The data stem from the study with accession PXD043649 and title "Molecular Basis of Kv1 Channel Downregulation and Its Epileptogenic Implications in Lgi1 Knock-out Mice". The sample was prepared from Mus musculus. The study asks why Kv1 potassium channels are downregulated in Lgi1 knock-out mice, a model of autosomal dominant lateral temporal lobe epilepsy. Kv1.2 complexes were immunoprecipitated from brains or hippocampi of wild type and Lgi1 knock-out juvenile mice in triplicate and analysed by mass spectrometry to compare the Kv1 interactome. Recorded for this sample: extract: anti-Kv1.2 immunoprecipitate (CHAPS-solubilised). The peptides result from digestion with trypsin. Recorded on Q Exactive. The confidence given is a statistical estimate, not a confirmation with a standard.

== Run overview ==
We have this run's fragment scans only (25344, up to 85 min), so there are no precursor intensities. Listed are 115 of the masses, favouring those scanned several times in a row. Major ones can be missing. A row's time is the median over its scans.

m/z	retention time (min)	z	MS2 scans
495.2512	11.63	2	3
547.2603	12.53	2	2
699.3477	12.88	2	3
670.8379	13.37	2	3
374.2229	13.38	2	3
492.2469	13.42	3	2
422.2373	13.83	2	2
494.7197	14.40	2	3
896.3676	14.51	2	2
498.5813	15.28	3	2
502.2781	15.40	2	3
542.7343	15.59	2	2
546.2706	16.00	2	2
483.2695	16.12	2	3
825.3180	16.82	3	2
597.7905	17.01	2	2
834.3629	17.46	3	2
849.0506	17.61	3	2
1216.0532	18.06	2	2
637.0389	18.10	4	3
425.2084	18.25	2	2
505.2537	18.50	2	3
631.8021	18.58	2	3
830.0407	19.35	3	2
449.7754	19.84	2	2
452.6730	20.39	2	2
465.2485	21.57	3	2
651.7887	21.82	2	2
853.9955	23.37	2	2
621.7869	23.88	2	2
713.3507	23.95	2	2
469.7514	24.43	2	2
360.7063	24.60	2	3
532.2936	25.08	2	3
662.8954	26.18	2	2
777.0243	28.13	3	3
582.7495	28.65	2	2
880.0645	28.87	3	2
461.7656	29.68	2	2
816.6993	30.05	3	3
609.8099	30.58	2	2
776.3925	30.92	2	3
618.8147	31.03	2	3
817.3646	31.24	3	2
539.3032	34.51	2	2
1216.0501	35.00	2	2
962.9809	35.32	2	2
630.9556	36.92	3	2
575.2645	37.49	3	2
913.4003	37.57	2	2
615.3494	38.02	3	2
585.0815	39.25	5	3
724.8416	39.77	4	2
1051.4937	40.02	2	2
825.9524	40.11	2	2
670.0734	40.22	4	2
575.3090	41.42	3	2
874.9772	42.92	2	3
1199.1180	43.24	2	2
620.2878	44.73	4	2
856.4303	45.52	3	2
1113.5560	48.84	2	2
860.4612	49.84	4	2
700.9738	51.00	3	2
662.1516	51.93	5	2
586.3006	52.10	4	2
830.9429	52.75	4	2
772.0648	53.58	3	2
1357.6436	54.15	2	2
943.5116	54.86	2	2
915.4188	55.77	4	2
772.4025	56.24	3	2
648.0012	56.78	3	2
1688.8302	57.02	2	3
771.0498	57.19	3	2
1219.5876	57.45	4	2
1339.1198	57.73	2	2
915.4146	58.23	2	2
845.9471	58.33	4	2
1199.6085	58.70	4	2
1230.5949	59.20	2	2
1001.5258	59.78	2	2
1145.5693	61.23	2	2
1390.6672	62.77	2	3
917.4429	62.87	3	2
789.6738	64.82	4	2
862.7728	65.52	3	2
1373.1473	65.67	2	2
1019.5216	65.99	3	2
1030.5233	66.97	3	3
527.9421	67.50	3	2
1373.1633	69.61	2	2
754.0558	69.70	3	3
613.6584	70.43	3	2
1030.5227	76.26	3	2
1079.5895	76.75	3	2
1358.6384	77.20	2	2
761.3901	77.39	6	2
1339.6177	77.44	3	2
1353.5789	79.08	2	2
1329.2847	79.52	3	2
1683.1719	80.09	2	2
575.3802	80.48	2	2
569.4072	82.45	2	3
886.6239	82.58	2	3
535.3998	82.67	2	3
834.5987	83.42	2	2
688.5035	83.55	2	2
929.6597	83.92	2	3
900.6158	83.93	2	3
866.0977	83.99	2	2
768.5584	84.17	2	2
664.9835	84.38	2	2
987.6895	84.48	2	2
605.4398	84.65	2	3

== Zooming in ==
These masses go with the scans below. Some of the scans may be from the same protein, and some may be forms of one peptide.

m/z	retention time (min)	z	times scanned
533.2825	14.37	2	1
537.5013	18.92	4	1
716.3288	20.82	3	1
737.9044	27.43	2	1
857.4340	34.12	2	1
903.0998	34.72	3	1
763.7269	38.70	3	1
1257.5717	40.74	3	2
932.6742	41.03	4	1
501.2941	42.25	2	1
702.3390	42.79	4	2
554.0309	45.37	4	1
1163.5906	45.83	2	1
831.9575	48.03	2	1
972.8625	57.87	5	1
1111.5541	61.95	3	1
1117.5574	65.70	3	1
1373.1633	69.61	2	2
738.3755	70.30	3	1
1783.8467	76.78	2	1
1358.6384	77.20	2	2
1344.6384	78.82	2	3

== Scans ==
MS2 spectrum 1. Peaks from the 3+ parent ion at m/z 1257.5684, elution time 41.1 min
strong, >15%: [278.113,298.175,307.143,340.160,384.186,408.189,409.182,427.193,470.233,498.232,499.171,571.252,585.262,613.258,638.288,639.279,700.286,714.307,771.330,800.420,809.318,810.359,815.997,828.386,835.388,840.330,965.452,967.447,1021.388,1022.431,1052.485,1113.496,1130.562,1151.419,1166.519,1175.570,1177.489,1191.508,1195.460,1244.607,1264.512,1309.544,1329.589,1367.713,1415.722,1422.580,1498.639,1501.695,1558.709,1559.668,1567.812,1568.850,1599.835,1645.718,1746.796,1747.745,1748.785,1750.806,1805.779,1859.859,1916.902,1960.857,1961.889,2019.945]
Likeliest peptide: [Carbamidomethyl]-TPQNSADC[Carbamidomethyl]TYNLSSTLTLTSTQYNSHKEYTC[Carbamidomethyl]K
Certainty: leaning
Peaks accounted for: 307.143 = y2 +C[Carbamidomethyl]K, 408.189 = y3 +T, 571.252 = y4 +Y, 700.286 = y5 +E, 828.386 = y6 +K, 965.452 = y7 +H, 1052.485 = y8 +S, 1166.519 = y9 +N, 1329.589 = y10 +Y, 1558.709 = y12 +TQ, 1645.718 = y13 +S, 1746.796 = y14 +T, 1859.859 = y15 +L, 384.186 = b3 +[Carbamidomethyl]-TPQ, 498.232 = b4 +N, 585.262 = b5 +S, 771.330 = b7 +AD, 1195.460 = b10 +C[Carbamidomethyl]TY, 1422.580 = b12 +NL, 638.288 = b6-H2O, 639.279 = b6-NH3, 470.233 = a4, 278.113 = internal-YN, 340.160 = internal-PQN, 427.193 = internal-PQNS, 613.258 = internal-PQNSAD

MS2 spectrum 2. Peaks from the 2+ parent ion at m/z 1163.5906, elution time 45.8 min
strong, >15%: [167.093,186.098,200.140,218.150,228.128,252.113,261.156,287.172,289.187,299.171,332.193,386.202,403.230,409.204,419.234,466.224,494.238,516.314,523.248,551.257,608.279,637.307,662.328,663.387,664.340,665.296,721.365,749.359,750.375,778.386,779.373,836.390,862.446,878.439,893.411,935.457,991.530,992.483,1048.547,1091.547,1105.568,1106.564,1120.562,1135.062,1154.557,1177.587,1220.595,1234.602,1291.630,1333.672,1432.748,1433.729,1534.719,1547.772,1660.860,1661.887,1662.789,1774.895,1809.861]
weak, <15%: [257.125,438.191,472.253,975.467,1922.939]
Likeliest peptide: LGEHNIDVLEGGEQFIDAEKI
Certainty: leaning
Peaks accounted for: 1547.772 = y14, 551.257 = b5, 664.340 = b6 +I, 779.373 = b7 +D, 878.439 = b8 +V, 991.530 = b9 +L, 1120.562 = b10 +E, 1177.587 = b11 +G, 1234.602 = b12 +G, 1154.557 = p-H2O++

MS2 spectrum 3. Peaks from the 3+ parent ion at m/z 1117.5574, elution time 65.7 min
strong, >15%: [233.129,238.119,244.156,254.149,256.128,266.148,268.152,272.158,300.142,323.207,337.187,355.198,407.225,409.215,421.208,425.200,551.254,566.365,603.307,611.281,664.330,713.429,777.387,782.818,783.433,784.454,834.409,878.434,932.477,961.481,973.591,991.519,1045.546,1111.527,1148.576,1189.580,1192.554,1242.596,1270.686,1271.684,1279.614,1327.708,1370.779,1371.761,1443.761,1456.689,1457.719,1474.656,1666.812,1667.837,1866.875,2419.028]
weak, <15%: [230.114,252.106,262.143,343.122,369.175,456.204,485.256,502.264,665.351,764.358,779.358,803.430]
Likeliest peptide: LGEHNIDVLEGGEQFIDAEKIIRHPDYN[Deamidated]K
Certainty: fairly confident
Peaks accounted for: 262.143 = y2 +N[Deamidated]K, 425.200 = y3 +Y, 1457.719 = y25++, 551.254 = b5, 664.330 = b6 +I, 779.358 = b7 +D, 878.434 = b8 +V, 991.519 = b9 +L, 1866.875 = b17, 1474.656 = b14-NH3, 272.158 = a3, 1111.527 = p-H2O+++

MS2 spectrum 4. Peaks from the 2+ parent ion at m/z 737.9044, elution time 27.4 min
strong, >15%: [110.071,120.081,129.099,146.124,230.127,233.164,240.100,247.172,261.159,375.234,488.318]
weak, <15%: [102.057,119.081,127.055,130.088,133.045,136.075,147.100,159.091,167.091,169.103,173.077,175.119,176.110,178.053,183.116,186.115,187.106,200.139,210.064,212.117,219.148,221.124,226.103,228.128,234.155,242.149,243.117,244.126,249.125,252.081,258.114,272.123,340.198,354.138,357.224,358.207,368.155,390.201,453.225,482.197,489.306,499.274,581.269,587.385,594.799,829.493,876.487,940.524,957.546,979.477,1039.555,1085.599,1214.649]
Likeliest peptide: FLEQQNKALAAEL
Certainty: tentative
Peaks accounted for: 829.493 = y8, 957.546 = y9 +Q, 1085.599 = y10 +Q, 261.159 = b2 +FL, 390.201 = b3 +E, 1214.649 = b11, 940.524 = y9-NH3, 233.164 = a2, 272.123 = internal-AAE, 120.081 = F immonium

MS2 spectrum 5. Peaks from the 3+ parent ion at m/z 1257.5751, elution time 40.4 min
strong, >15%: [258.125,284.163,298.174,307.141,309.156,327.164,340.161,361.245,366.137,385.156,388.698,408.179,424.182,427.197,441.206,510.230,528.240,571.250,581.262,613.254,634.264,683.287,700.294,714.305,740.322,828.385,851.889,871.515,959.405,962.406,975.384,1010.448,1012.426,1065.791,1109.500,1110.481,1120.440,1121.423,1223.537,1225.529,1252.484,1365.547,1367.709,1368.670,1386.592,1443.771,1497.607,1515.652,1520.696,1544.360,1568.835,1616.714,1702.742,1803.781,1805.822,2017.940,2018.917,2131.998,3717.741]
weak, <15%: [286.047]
Likeliest peptide: TPQNSADC[Carbamidomethyl]TYNLSSTLTLTSTQYNSH[Carbamidomethyl]KEYTC[Carbamidomethyl]K
Certainty: leaning
Lower-ranked matches: TPQNSADC[Carbamidomethyl]TYNLSSTLTLTSTQYNSHK[Carbamidomethyl]EYTC[Carbamidomethyl]K (doubtful)
Peaks accounted for under the best match: 307.141 = y2 +C[Carbamidomethyl]K, 571.250 = y4 +YT, 700.294 = y5 +E, 828.385 = y6 +K, 1109.500 = y8 +SH[Carbamidomethyl], 1223.537 = y9 +N, 1386.592 = y10 +Y, 1702.742 = y13 +STQ, 851.889 = y13++, 1803.781 = y14 +T, 2017.940 = y16 +TL, 327.164 = b3 +TPQ, 441.206 = b4 +N, 528.240 = b5 +S, 714.305 = b7 +AD, 975.384 = b9 +C[Carbamidomethyl]T, 1252.484 = b11 +YN, 1520.696 = y25-NH3++, 309.156 = b3-H2O, 424.182 = b4-NH3, 510.230 = b5-H2O, 581.262 = b6-H2O, 1120.440 = b10-H2O, 1121.423 = b10-NH3, 340.161 = internal-PQN, 613.254 = internal-PQNSAD

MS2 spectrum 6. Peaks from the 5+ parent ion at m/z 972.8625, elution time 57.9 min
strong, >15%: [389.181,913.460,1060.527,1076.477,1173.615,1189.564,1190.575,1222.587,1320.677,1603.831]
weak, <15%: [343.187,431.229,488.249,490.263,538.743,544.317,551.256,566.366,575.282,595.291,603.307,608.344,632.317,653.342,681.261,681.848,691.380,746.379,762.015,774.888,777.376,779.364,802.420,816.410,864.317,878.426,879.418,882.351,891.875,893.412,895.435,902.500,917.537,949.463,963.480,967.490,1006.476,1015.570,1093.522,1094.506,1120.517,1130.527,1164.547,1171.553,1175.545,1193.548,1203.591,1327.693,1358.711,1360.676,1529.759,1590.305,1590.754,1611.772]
Likeliest peptide: LLNQEEGEYYNVPVADADNC[Carbamidomethyl]SLLQKFEAC[Carbamidomethyl]NYPLELYERVR with a calcium ion in place of two protons (+37.947 Da); the site is not settled
Certainty: doubtful
Peaks accounted for: 1076.477 = b9

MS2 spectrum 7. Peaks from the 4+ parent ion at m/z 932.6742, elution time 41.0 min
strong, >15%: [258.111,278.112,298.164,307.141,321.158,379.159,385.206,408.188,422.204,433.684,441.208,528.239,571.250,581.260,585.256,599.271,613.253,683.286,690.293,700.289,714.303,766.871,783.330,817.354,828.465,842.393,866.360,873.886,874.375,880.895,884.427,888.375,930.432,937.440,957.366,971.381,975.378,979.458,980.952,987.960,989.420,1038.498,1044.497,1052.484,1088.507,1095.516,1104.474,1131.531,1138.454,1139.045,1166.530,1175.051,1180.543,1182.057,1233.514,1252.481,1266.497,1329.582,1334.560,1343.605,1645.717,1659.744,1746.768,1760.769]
Likeliest peptide: TPQNSADC[Carbamidomethyl]TYNLSSTLTLTSTQYNSHK[Methyl]EYTC[Carbamidomethyl]K
Certainty: tentative
Lower-ranked matches: TPQNSADC[Carbamidomethyl]TYNLSSTLTLTSTQYNSHKE[Methyl]YTC[Carbamidomethyl]K (doubtful)
Peaks accounted for under the best match: 307.141 = y2 +C[Carbamidomethyl]K, 408.188 = y3 +T, 571.250 = y4 +Y, 700.289 = y5 +E, 842.393 = y6 +K[Methyl], 979.458 = y7 +H, 1180.543 = y9 +NS, 1343.605 = y10 +Y, 1659.744 = y13 +STQ, 1760.769 = y14 +T, 880.895 = y14++, 937.440 = y15++ +L, 987.960 = y16++ +T, 1044.497 = y17++ +L, 1182.057 = y20++ +SST, 441.208 = b4, 528.239 = b5 +S, 599.271 = b6 +A, 714.303 = b7 +D, 975.378 = b9 +C[Carbamidomethyl]T, 1138.454 = b10 +Y, 1252.481 = b11 +N, 581.260 = b6-H2O, 957.366 = b9-H2O, 379.159 = internal-TYN, 613.253 = internal-PQNSAD

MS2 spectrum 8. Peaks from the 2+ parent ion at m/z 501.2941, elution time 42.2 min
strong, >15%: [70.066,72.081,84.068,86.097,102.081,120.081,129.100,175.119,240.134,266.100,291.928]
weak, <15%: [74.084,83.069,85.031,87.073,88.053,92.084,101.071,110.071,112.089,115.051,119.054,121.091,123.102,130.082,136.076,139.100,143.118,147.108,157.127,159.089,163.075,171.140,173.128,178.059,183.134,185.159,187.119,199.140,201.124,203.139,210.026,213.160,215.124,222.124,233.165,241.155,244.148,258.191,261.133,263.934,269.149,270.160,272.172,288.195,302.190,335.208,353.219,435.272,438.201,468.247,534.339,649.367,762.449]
Likeliest peptide: [Gln->pyro-Glu]-QKLDVFIR
Certainty: confident
Peaks accounted for: 175.119 = y1 +R, 435.272 = y3 +FI, 534.339 = y4 +V, 649.367 = y5 +D, 762.449 = y6 +L, 240.134 = b2 +[Gln->pyro-Glu]-QK, 353.219 = b3 +L, 468.247 = b4 +D, 222.124 = b2-H2O, 335.208 = b3-H2O, 72.081 = V immonium, 86.097 = L/I immonium, 101.071 = Q immonium, 120.081 = F immonium

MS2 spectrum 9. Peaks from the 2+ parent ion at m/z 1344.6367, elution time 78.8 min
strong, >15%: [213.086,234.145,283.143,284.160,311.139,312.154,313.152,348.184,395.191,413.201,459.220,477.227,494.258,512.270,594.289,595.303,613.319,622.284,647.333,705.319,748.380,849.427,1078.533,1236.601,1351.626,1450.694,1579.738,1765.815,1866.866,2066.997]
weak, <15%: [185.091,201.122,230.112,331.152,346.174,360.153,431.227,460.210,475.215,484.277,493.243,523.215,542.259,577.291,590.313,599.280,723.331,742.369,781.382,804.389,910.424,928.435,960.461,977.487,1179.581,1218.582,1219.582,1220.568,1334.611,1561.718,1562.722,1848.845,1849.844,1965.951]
Likeliest peptide: YFPDVTVTWEVDGTTQTTGIENSK
Certainty: confident
Peaks accounted for: 234.145 = y2 +SK, 348.184 = y3 +N, 477.227 = y4 +E, 590.313 = y5 +I, 647.333 = y6 +G, 748.380 = y7 +T, 849.427 = y8 +T, 977.487 = y9 +Q, 1078.533 = y10 +T, 1179.581 = y11 +T, 1236.601 = y12 +G, 1351.626 = y13 +D, 1450.694 = y14 +V, 1579.738 = y15 +E, 1765.815 = y16 +W, 1866.866 = y17 +T, 311.139 = b2 +YF, 523.215 = b4 +PD, 622.284 = b5 +V, 723.331 = b6 +T, 459.220 = y4-H2O, 960.461 = y9-NH3, 1218.582 = y12-H2O, 1219.582 = y12-NH3, 1334.611 = y13-NH3, 1561.718 = y15-H2O, 1562.722 = y15-NH3, 1848.845 = y17-H2O, 1849.844 = y17-NH3, 705.319 = b6-H2O, 804.389 = b7-H2O, 283.143 = a2, 594.289 = a5, 185.091 = internal-PD-CO, 201.122 = internal-VT, 213.086 = internal-PD, 230.112 = internal-TQ, 312.154 = internal-PDV, 360.153 = internal-FPD, 413.201 = internal-PDVT, 512.270 = internal-PDVTV, 613.319 = internal-PDVTVT

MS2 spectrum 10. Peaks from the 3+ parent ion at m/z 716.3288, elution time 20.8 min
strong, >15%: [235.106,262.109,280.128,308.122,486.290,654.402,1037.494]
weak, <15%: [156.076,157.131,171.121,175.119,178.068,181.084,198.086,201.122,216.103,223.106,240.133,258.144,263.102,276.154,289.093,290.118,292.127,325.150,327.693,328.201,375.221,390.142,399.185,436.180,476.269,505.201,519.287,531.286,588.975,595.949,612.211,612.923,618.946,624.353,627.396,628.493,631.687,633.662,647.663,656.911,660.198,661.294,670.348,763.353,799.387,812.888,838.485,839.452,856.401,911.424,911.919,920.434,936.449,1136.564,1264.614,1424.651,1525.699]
Likeliest peptide: [Carbamidomethyl]-SYQSVTC[Carbamidomethyl]QVTHEGHTVEK
Certainty: leaning
Peaks accounted for: 276.154 = y2 +EK, 375.221 = y3 +V, 476.269 = y4 +T, 670.348 = y6 +GH, 799.387 = y7 +E, 936.449 = y8 +H, 1037.494 = y9 +T, 1136.564 = y10 +V, 1264.614 = y11 +Q, 1424.651 = y12 +C[Carbamidomethyl], 1525.699 = y13 +T, 763.353 = y13++, 812.888 = y14++ +V, 856.401 = y15++ +S, 920.434 = y16++ +Q, 308.122 = b2 +[Carbamidomethyl]-SY, 436.180 = b3 +Q, 258.144 = y2-H2O, 911.424 = y16-H2O++, 911.919 = y16-NH3++, 505.201 = b4-H2O, 280.128 = a2, 201.122 = internal-VT, 289.093 = internal-C[Carbamidomethyl]Q, 292.127 = internal-YQ, 390.142 = internal-TC[Carbamidomethyl]Q

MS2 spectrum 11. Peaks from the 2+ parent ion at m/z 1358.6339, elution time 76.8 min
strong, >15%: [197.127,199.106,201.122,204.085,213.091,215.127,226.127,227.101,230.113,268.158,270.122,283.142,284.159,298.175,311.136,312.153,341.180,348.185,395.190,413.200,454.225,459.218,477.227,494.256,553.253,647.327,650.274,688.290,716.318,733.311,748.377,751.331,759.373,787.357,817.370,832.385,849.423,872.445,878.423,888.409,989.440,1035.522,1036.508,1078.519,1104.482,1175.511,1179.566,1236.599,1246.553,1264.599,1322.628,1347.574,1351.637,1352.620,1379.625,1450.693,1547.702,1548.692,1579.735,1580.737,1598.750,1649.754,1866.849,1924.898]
Likeliest peptide: [Formyl]-YFPDVTVTWEVDGTTQTTGIENSK
Certainty: doubtful
Lower-ranked matches: YFPDVT[Formyl]VTWEVDGTTQTTGIENSK (doubtful)
Peaks accounted for under the best match: 348.185 = y3 +NSK, 477.227 = y4 +E, 647.327 = y6 +GI, 748.377 = y7 +T, 849.423 = y8 +T, 1078.519 = y10 +TQ, 1179.566 = y11 +T, 1236.599 = y12 +G, 1351.637 = y13 +D, 1450.693 = y14 +V, 1579.735 = y15 +E, 1866.849 = y17 +TW, 650.274 = b5, 751.331 = b6 +T, 459.218 = y4-H2O, 733.311 = b6-H2O, 832.385 = b7-H2O, 311.136 = a2, 312.153 = internal-PDV, 413.200 = internal-PDVT, 1580.737 = y15 13C

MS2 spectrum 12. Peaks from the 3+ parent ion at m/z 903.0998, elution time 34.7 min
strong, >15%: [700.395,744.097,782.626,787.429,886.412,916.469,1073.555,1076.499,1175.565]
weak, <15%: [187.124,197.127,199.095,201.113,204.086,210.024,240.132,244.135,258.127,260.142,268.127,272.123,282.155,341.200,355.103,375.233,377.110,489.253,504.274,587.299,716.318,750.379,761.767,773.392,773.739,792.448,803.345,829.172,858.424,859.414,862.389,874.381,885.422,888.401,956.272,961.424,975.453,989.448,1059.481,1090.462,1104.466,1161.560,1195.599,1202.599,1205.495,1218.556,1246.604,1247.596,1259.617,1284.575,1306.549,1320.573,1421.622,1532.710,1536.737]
Likeliest peptide: SVKEDTLSTGAEENAVC[Carbamidomethyl]ESPVETVR
Certainty: fairly confident
Peaks accounted for: 375.233 = y3 +TVR, 504.274 = y4 +E, 700.395 = y6 +PV, 787.429 = y7 +S, 916.469 = y8 +E, 1076.499 = y9 +C[Carbamidomethyl], 1175.565 = y10 +V, 1246.604 = y11 +A, 773.392 = b7, 1532.710 = b15, 1059.481 = y9-NH3, 377.110 = internal-C[Carbamidomethyl]ES

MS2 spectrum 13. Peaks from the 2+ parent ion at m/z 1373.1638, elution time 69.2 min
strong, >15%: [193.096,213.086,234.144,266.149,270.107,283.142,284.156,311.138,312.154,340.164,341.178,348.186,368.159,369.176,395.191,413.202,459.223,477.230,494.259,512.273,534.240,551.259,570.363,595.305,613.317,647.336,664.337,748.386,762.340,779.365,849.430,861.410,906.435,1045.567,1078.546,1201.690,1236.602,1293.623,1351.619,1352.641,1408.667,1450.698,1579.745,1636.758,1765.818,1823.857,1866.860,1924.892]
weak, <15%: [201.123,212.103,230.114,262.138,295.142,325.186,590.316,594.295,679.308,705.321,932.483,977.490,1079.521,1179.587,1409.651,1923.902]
Relative to scan 9, this peptide measures about 57.05 Da heavier. Shared peaks include that scan's y10, y11, y12, y13, y14, y15, y16 and y17.
Likeliest peptide: YFPD[Carbamidomethyl]VTVTWEVDGTTQTTGIENSK
Certainty: tentative
Lower-ranked matches: [Carbamidomethyl]-YFPDVTVTWEVDGTTQTTGIENSK (doubtful)
Peaks accounted for under the best match: 234.144 = y2 +SK, 348.186 = y3 +N, 477.230 = y4 +E, 590.316 = y5 +I, 647.336 = y6 +G, 748.386 = y7 +T, 849.430 = y8 +T, 977.490 = y9 +Q, 1078.546 = y10 +T, 1179.587 = y11 +T, 1236.602 = y12 +G, 1351.619 = y13 +D, 1450.698 = y14 +V, 1579.745 = y15 +E, 1765.818 = y16 +W, 1866.860 = y17 +T, 311.138 = b2 +YF, 679.308 = b5 +PD[Carbamidomethyl]V, 459.223 = y4-H2O, 762.340 = b6-H2O, 861.410 = b7-H2O, 283.142 = a2, 369.176 = internal-PD[Carbamidomethyl]V

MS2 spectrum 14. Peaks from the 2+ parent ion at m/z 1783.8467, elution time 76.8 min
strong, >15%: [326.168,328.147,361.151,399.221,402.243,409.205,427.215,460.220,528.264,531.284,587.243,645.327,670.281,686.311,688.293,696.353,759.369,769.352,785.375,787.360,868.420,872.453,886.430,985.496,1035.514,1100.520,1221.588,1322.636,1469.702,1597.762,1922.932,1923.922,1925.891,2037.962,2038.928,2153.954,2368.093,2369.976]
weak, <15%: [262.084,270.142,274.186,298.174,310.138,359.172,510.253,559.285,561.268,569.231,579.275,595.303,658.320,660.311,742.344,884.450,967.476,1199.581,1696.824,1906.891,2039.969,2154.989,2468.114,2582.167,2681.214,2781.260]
Likeliest peptide: TPEVTC[Carbamidomethyl]VVVDVSQDDPEVQFTWYINNEQVR
Certainty: confident
Peaks accounted for: 274.186 = y2 +VR, 402.243 = y3 +Q, 531.284 = y4 +E, 645.327 = y5 +N, 759.369 = y6 +N, 872.453 = y7 +I, 1035.514 = y8 +Y, 1221.588 = y9 +W, 1322.636 = y10 +T, 1469.702 = y11 +F, 1597.762 = y12 +Q, 1696.824 = y13 +V, 1922.932 = y15 +PE, 2037.962 = y16 +D, 2368.093 = y19 +SQD, 2582.167 = y21 +DV, 2681.214 = y22 +V, 328.147 = b3 +TPE, 427.215 = b4 +V, 528.264 = b5 +T, 688.293 = b6 +C[Carbamidomethyl], 787.360 = b7 +V, 886.430 = b8 +V, 985.496 = b9 +V, 1100.520 = b10 +D, 1199.581 = b11 +V, 742.344 = y6-NH3, 310.138 = b3-H2O, 409.205 = b4-H2O, 510.253 = b5-H2O, 670.281 = b6-H2O, 769.352 = b7-H2O, 868.420 = b8-H2O, 967.476 = b9-H2O, 399.221 = a4, 262.084 = internal-TC[Carbamidomethyl], 326.168 = internal-PEV, 359.172 = internal-C[Carbamidomethyl]VV, 361.151 = internal-VTC[Carbamidomethyl], 460.220 = internal-VTC[Carbamidomethyl]V, 587.243 = internal-PEVTC[Carbamidomethyl], 686.311 = internal-PEVTC[Carbamidomethyl]V, 1923.922 = y15 13C

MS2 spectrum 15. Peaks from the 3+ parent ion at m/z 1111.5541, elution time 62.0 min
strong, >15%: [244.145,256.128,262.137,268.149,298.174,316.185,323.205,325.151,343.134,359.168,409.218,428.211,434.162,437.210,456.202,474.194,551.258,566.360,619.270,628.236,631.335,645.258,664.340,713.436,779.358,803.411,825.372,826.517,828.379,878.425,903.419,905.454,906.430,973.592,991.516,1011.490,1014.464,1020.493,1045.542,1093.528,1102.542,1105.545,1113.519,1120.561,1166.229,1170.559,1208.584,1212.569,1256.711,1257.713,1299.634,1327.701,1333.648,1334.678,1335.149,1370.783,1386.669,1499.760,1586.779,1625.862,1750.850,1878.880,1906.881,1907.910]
Likeliest peptide: LGEHNIDVLEGGEQFIDAEKIIRHPDYN[Ammonia-loss]K
Certainty: doubtful
Peaks accounted for: 619.270 = y5, 1335.149 = y23++, 437.210 = b4, 551.258 = b5 +N, 664.340 = b6 +I, 779.358 = b7 +D, 878.425 = b8 +V, 991.516 = b9 +L, 1120.561 = b10 +E, 1102.542 = b10-H2O, 409.218 = a4, 1105.545 = p-H2O+++

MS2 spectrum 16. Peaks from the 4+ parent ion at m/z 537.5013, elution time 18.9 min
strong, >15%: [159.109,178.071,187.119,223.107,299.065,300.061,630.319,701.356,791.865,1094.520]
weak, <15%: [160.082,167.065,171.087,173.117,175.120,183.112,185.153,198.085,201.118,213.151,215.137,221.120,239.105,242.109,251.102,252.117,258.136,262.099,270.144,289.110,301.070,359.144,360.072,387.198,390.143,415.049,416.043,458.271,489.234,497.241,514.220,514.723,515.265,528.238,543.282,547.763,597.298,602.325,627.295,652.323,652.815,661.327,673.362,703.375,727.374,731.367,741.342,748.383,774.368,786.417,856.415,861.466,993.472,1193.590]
Likeliest peptide: SYQSVTC[Carbamidomethyl]QVTHEGH[Carbamidomethyl]TVEK
Certainty: tentative
Lower-ranked matches: SYQSVTC[Carbamidomethyl]QVTHEGHTVE[Carbamidomethyl]K (doubtful)
Peaks accounted for under the best match: 727.374 = y6, 856.415 = y7 +E, 993.472 = y8 +H, 497.241 = y8++, 1094.520 = y9 +T, 547.763 = y9++, 1193.590 = y10 +V, 597.298 = y10++, 661.327 = y11++ +Q, 741.342 = y12++ +C[Carbamidomethyl], 791.865 = y13++ +T, 251.102 = b2 +SY, 652.323 = y11-H2O++, 652.815 = y11-NH3++, 223.107 = a2, 390.143 = internal-TC[Carbamidomethyl]Q

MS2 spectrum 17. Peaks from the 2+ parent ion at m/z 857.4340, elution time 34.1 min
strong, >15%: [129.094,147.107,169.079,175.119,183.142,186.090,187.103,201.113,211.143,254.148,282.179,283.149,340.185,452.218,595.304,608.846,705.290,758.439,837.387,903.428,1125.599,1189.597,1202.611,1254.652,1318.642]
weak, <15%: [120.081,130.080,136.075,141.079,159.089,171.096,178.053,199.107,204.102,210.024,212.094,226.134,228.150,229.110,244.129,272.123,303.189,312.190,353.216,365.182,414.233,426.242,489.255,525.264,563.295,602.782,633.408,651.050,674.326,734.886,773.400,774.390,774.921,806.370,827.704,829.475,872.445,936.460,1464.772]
Likeliest peptide: GQPLEPK[Formyl]VYTM[Oxidation]GPPR
Certainty: fairly confident
Peaks accounted for: 175.119 = y1 +R, 426.242 = y4 +GPP, 674.326 = y6 +TM[Oxidation], 837.387 = y7 +Y, 936.460 = y8 +V, 1189.597 = y10 +PK[Formyl], 595.304 = y10++, 1318.642 = y11 +E, 186.090 = b2 +GQ, 525.264 = b5 +PLE, 1125.599 = y10-CH4SO, 1464.772 = y13-CH4SO, 340.185 = internal-PLE, 353.216 = internal-PK[Formyl]V, 136.075 = Y immonium

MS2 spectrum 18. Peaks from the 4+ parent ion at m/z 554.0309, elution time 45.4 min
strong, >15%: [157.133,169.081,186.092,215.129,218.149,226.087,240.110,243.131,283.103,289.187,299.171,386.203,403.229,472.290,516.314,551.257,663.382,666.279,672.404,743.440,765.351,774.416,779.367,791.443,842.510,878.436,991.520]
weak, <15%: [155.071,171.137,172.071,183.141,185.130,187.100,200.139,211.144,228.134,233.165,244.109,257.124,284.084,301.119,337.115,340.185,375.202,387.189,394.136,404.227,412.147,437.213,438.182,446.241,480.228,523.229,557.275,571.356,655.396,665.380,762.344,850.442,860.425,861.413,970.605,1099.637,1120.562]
Compared with scan 3, the neutral mass is about 1137.56 Da lighter. The peaks in common include scan 3's b5, b7, b8 and b9.
Likeliest peptide: LGEHNIDVLEGGEQFIDAEK
Certainty: fairly confident
Peaks accounted for: 437.213 = b4, 551.257 = b5 +N, 779.367 = b7 +ID, 878.436 = b8 +V, 991.520 = b9 +L, 1120.562 = b10 +E, 762.344 = b7-NH3, 860.425 = b8-H2O, 861.413 = b8-NH3, 850.442 = a8

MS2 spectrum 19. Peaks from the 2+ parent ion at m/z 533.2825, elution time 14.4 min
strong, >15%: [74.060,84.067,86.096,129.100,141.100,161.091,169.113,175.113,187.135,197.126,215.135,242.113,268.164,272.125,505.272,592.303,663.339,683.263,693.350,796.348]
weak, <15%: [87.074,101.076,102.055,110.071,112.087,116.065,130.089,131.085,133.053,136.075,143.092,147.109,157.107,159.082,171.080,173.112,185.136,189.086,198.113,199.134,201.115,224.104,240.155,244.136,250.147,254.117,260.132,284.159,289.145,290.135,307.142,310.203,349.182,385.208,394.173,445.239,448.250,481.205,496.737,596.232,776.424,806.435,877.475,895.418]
Likeliest peptide: TSTLASGVSSR
Certainty: leaning
Peaks accounted for: 349.182 = y3 +SSR, 448.250 = y4 +V, 505.272 = y5 +G, 592.303 = y6 +S, 663.339 = y7 +A, 776.424 = y8 +L, 877.475 = y9 +T, 189.086 = b2 +TS, 290.135 = b3 +T, 157.107 = y1-H2O, 272.125 = b3-H2O, 385.208 = b4-H2O, 74.060 = a1, 161.091 = a2, 86.096 = L/I immonium, 112.087 = R-NH3 immonium

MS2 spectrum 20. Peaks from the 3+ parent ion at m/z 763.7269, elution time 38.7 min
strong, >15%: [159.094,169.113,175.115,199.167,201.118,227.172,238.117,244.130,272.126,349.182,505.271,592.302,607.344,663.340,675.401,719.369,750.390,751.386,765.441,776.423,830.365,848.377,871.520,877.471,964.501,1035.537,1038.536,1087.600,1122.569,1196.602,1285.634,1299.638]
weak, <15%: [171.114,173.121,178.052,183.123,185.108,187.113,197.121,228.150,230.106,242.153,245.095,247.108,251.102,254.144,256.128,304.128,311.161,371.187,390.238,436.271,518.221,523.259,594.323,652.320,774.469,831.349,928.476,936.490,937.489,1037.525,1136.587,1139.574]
Likeliest peptide: D[Carbamidomethyl]VVM[Oxidation]TQTPASVSEPVGGTVTIK
Certainty: doubtful
Lower-ranked matches: [Carbamidomethyl]-DVVM[Oxidation]TQTPASVSEPVGGTVTIK (doubtful)
Peaks accounted for under the best match: 675.401 = y7, 774.469 = y8 +V, 871.520 = y9 +P, 436.271 = y9++, 1087.600 = y11 +SE, 272.126 = b2 +D[Carbamidomethyl]V, 371.187 = b3 +V, 518.221 = b4 +M[Oxidation], 848.377 = b7 +TQT, 877.471 = y18-H2O++, 830.365 = b7-H2O, 831.349 = b7-NH3, 244.130 = a2, 238.117 = internal-PAS-H2O, 256.128 = internal-PAS

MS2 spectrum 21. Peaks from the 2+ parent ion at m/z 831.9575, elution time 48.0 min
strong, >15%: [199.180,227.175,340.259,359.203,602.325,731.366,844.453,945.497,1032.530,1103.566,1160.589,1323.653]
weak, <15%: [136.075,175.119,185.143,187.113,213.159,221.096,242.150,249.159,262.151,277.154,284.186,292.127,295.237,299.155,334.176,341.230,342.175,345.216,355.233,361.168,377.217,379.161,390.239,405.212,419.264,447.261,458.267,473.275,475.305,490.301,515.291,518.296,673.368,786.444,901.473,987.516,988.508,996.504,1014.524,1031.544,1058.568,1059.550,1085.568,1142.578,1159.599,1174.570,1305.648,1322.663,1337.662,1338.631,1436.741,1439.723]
Likeliest peptide: LLIYTASDLASGVPSR
Certainty: leaning
Peaks accounted for: 175.119 = y1 +R, 262.151 = y2 +S, 359.203 = y3 +P, 458.267 = y4 +V, 515.291 = y5 +G, 602.325 = y6 +S, 673.368 = y7 +A, 786.444 = y8 +L, 901.473 = y9 +D, 988.508 = y10 +S, 1059.550 = y11 +A, 1160.589 = y12 +T, 1323.653 = y13 +Y, 1436.741 = y14 +I, 227.175 = b2 +LL, 340.259 = b3 +I, 342.175 = y3-NH3, 1142.578 = y12-H2O, 1305.648 = y13-H2O, 199.180 = a2, 249.159 = internal-IY-CO, 277.154 = internal-IY, 390.239 = internal-LIY, 136.075 = Y immonium

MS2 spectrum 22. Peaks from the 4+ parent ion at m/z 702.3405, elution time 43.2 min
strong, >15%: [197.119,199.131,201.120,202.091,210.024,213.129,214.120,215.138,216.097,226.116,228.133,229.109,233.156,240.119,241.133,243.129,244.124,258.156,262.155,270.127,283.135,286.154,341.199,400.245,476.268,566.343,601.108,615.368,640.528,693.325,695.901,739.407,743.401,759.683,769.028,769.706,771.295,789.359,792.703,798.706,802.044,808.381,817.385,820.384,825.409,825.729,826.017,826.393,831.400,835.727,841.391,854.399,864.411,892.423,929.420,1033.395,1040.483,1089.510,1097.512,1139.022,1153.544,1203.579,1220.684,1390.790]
Likeliest peptide: unidentified

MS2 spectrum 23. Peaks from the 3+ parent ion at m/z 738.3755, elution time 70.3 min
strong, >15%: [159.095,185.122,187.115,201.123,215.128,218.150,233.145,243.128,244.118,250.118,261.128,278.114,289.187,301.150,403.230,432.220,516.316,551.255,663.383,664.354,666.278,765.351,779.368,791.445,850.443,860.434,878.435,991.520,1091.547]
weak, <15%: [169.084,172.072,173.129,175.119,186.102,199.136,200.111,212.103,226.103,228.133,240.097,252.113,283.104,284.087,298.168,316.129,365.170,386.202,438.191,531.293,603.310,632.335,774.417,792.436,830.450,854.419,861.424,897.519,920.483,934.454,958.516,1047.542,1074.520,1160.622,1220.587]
Same neutral mass as scan 18, in a different charge state, but 25 min later. Shared peaks include that scan's b5, b7, b8 and b9.
Likeliest peptide: LGEHNIDVLEGGEQFIDAEK
Certainty: fairly confident
Peaks accounted for: 551.255 = b5, 779.368 = b7 +ID, 878.435 = b8 +V, 991.520 = b9 +L, 860.434 = b8-H2O, 850.443 = a8

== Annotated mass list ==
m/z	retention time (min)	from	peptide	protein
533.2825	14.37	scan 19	TSTLASGVSSR (uncertain)	-
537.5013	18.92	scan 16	SYQSVTC[Carbamidomethyl]QVTHEGH[Carbamidomethyl]TVEK (only a guess)	-
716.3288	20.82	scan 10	[Carbamidomethyl]-SYQSVTC[Carbamidomethyl]QVTHEGHTVEK (uncertain)	-
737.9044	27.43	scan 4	FLEQQNKALAAEL (only a guess)	Gfap, if the peptide is right
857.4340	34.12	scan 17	GQPLEPK[Formyl]VYTM[Oxidation]GPPR	-
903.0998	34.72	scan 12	SVKEDTLSTGAEENAVC[Carbamidomethyl]ESPVETVR	Bcas1
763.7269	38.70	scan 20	D[Carbamidomethyl]VVM[Oxidation]TQTPASVSEPVGGTVTIK (only a guess)	-
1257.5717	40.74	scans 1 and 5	[Carbamidomethyl]-TPQNSADC[Carbamidomethyl]TYNLSSTLTLTSTQYNSHKEYTC[Carbamidomethyl]K (uncertain)	-
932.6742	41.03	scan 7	TPQNSADC[Carbamidomethyl]TYNLSSTLTLTSTQYNSHK[Methyl]EYTC[Carbamidomethyl]K (uncertain)	-
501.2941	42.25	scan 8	[Gln->pyro-Glu]-QKLDVFIR	Pcmtd2
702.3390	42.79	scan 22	unknown	-
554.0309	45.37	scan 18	LGEHNIDVLEGGEQFIDAEK	RIKEN cDNA 1810009J06 gene (Q9CPN7)
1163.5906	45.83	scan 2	LGEHNIDVLEGGEQFIDAEKI (uncertain)	RIKEN cDNA 1810009J06 gene (Q9CPN7), if the peptide is right
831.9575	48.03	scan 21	LLIYTASDLASGVPSR (uncertain)	-
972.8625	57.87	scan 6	LLNQEEGEYYNVPVADADNC[Carbamidomethyl]SLLQKFEAC[Carbamidomethyl]NYPLELYERVR with a calcium ion in place of two protons (+37.947 Da); the site is not settled (only a guess)	Prkcg, if the peptide is right
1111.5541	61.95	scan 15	LGEHNIDVLEGGEQFIDAEKIIRHPDYN[Ammonia-loss]K (only a guess)	RIKEN cDNA 1810009J06 gene (Q9CPN7), if the peptide is right
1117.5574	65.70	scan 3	LGEHNIDVLEGGEQFIDAEKIIRHPDYN[Deamidated]K	RIKEN cDNA 1810009J06 gene (Q9CPN7)
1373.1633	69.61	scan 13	YFPD[Carbamidomethyl]VTVTWEVDGTTQTTGIENSK (uncertain)	-
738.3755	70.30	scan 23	LGEHNIDVLEGGEQFIDAEK	RIKEN cDNA 1810009J06 gene (Q9CPN7)
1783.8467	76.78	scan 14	TPEVTC[Carbamidomethyl]VVVDVSQDDPEVQFTWYINNEQVR	-
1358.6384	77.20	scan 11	[Formyl]-YFPDVTVTWEVDGTTQTTGIENSK (only a guess)	-
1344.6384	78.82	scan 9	YFPDVTVTWEVDGTTQTTGIENSK	-

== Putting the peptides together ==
- Scans 3, 18 and 23: 2 peptides of RIKEN cDNA 1810009J06 gene (1810009J06Rik, Q9CPN7). These scans cover residues 74-102 of its 247 residues. Scans 2 and 15 may belong here too.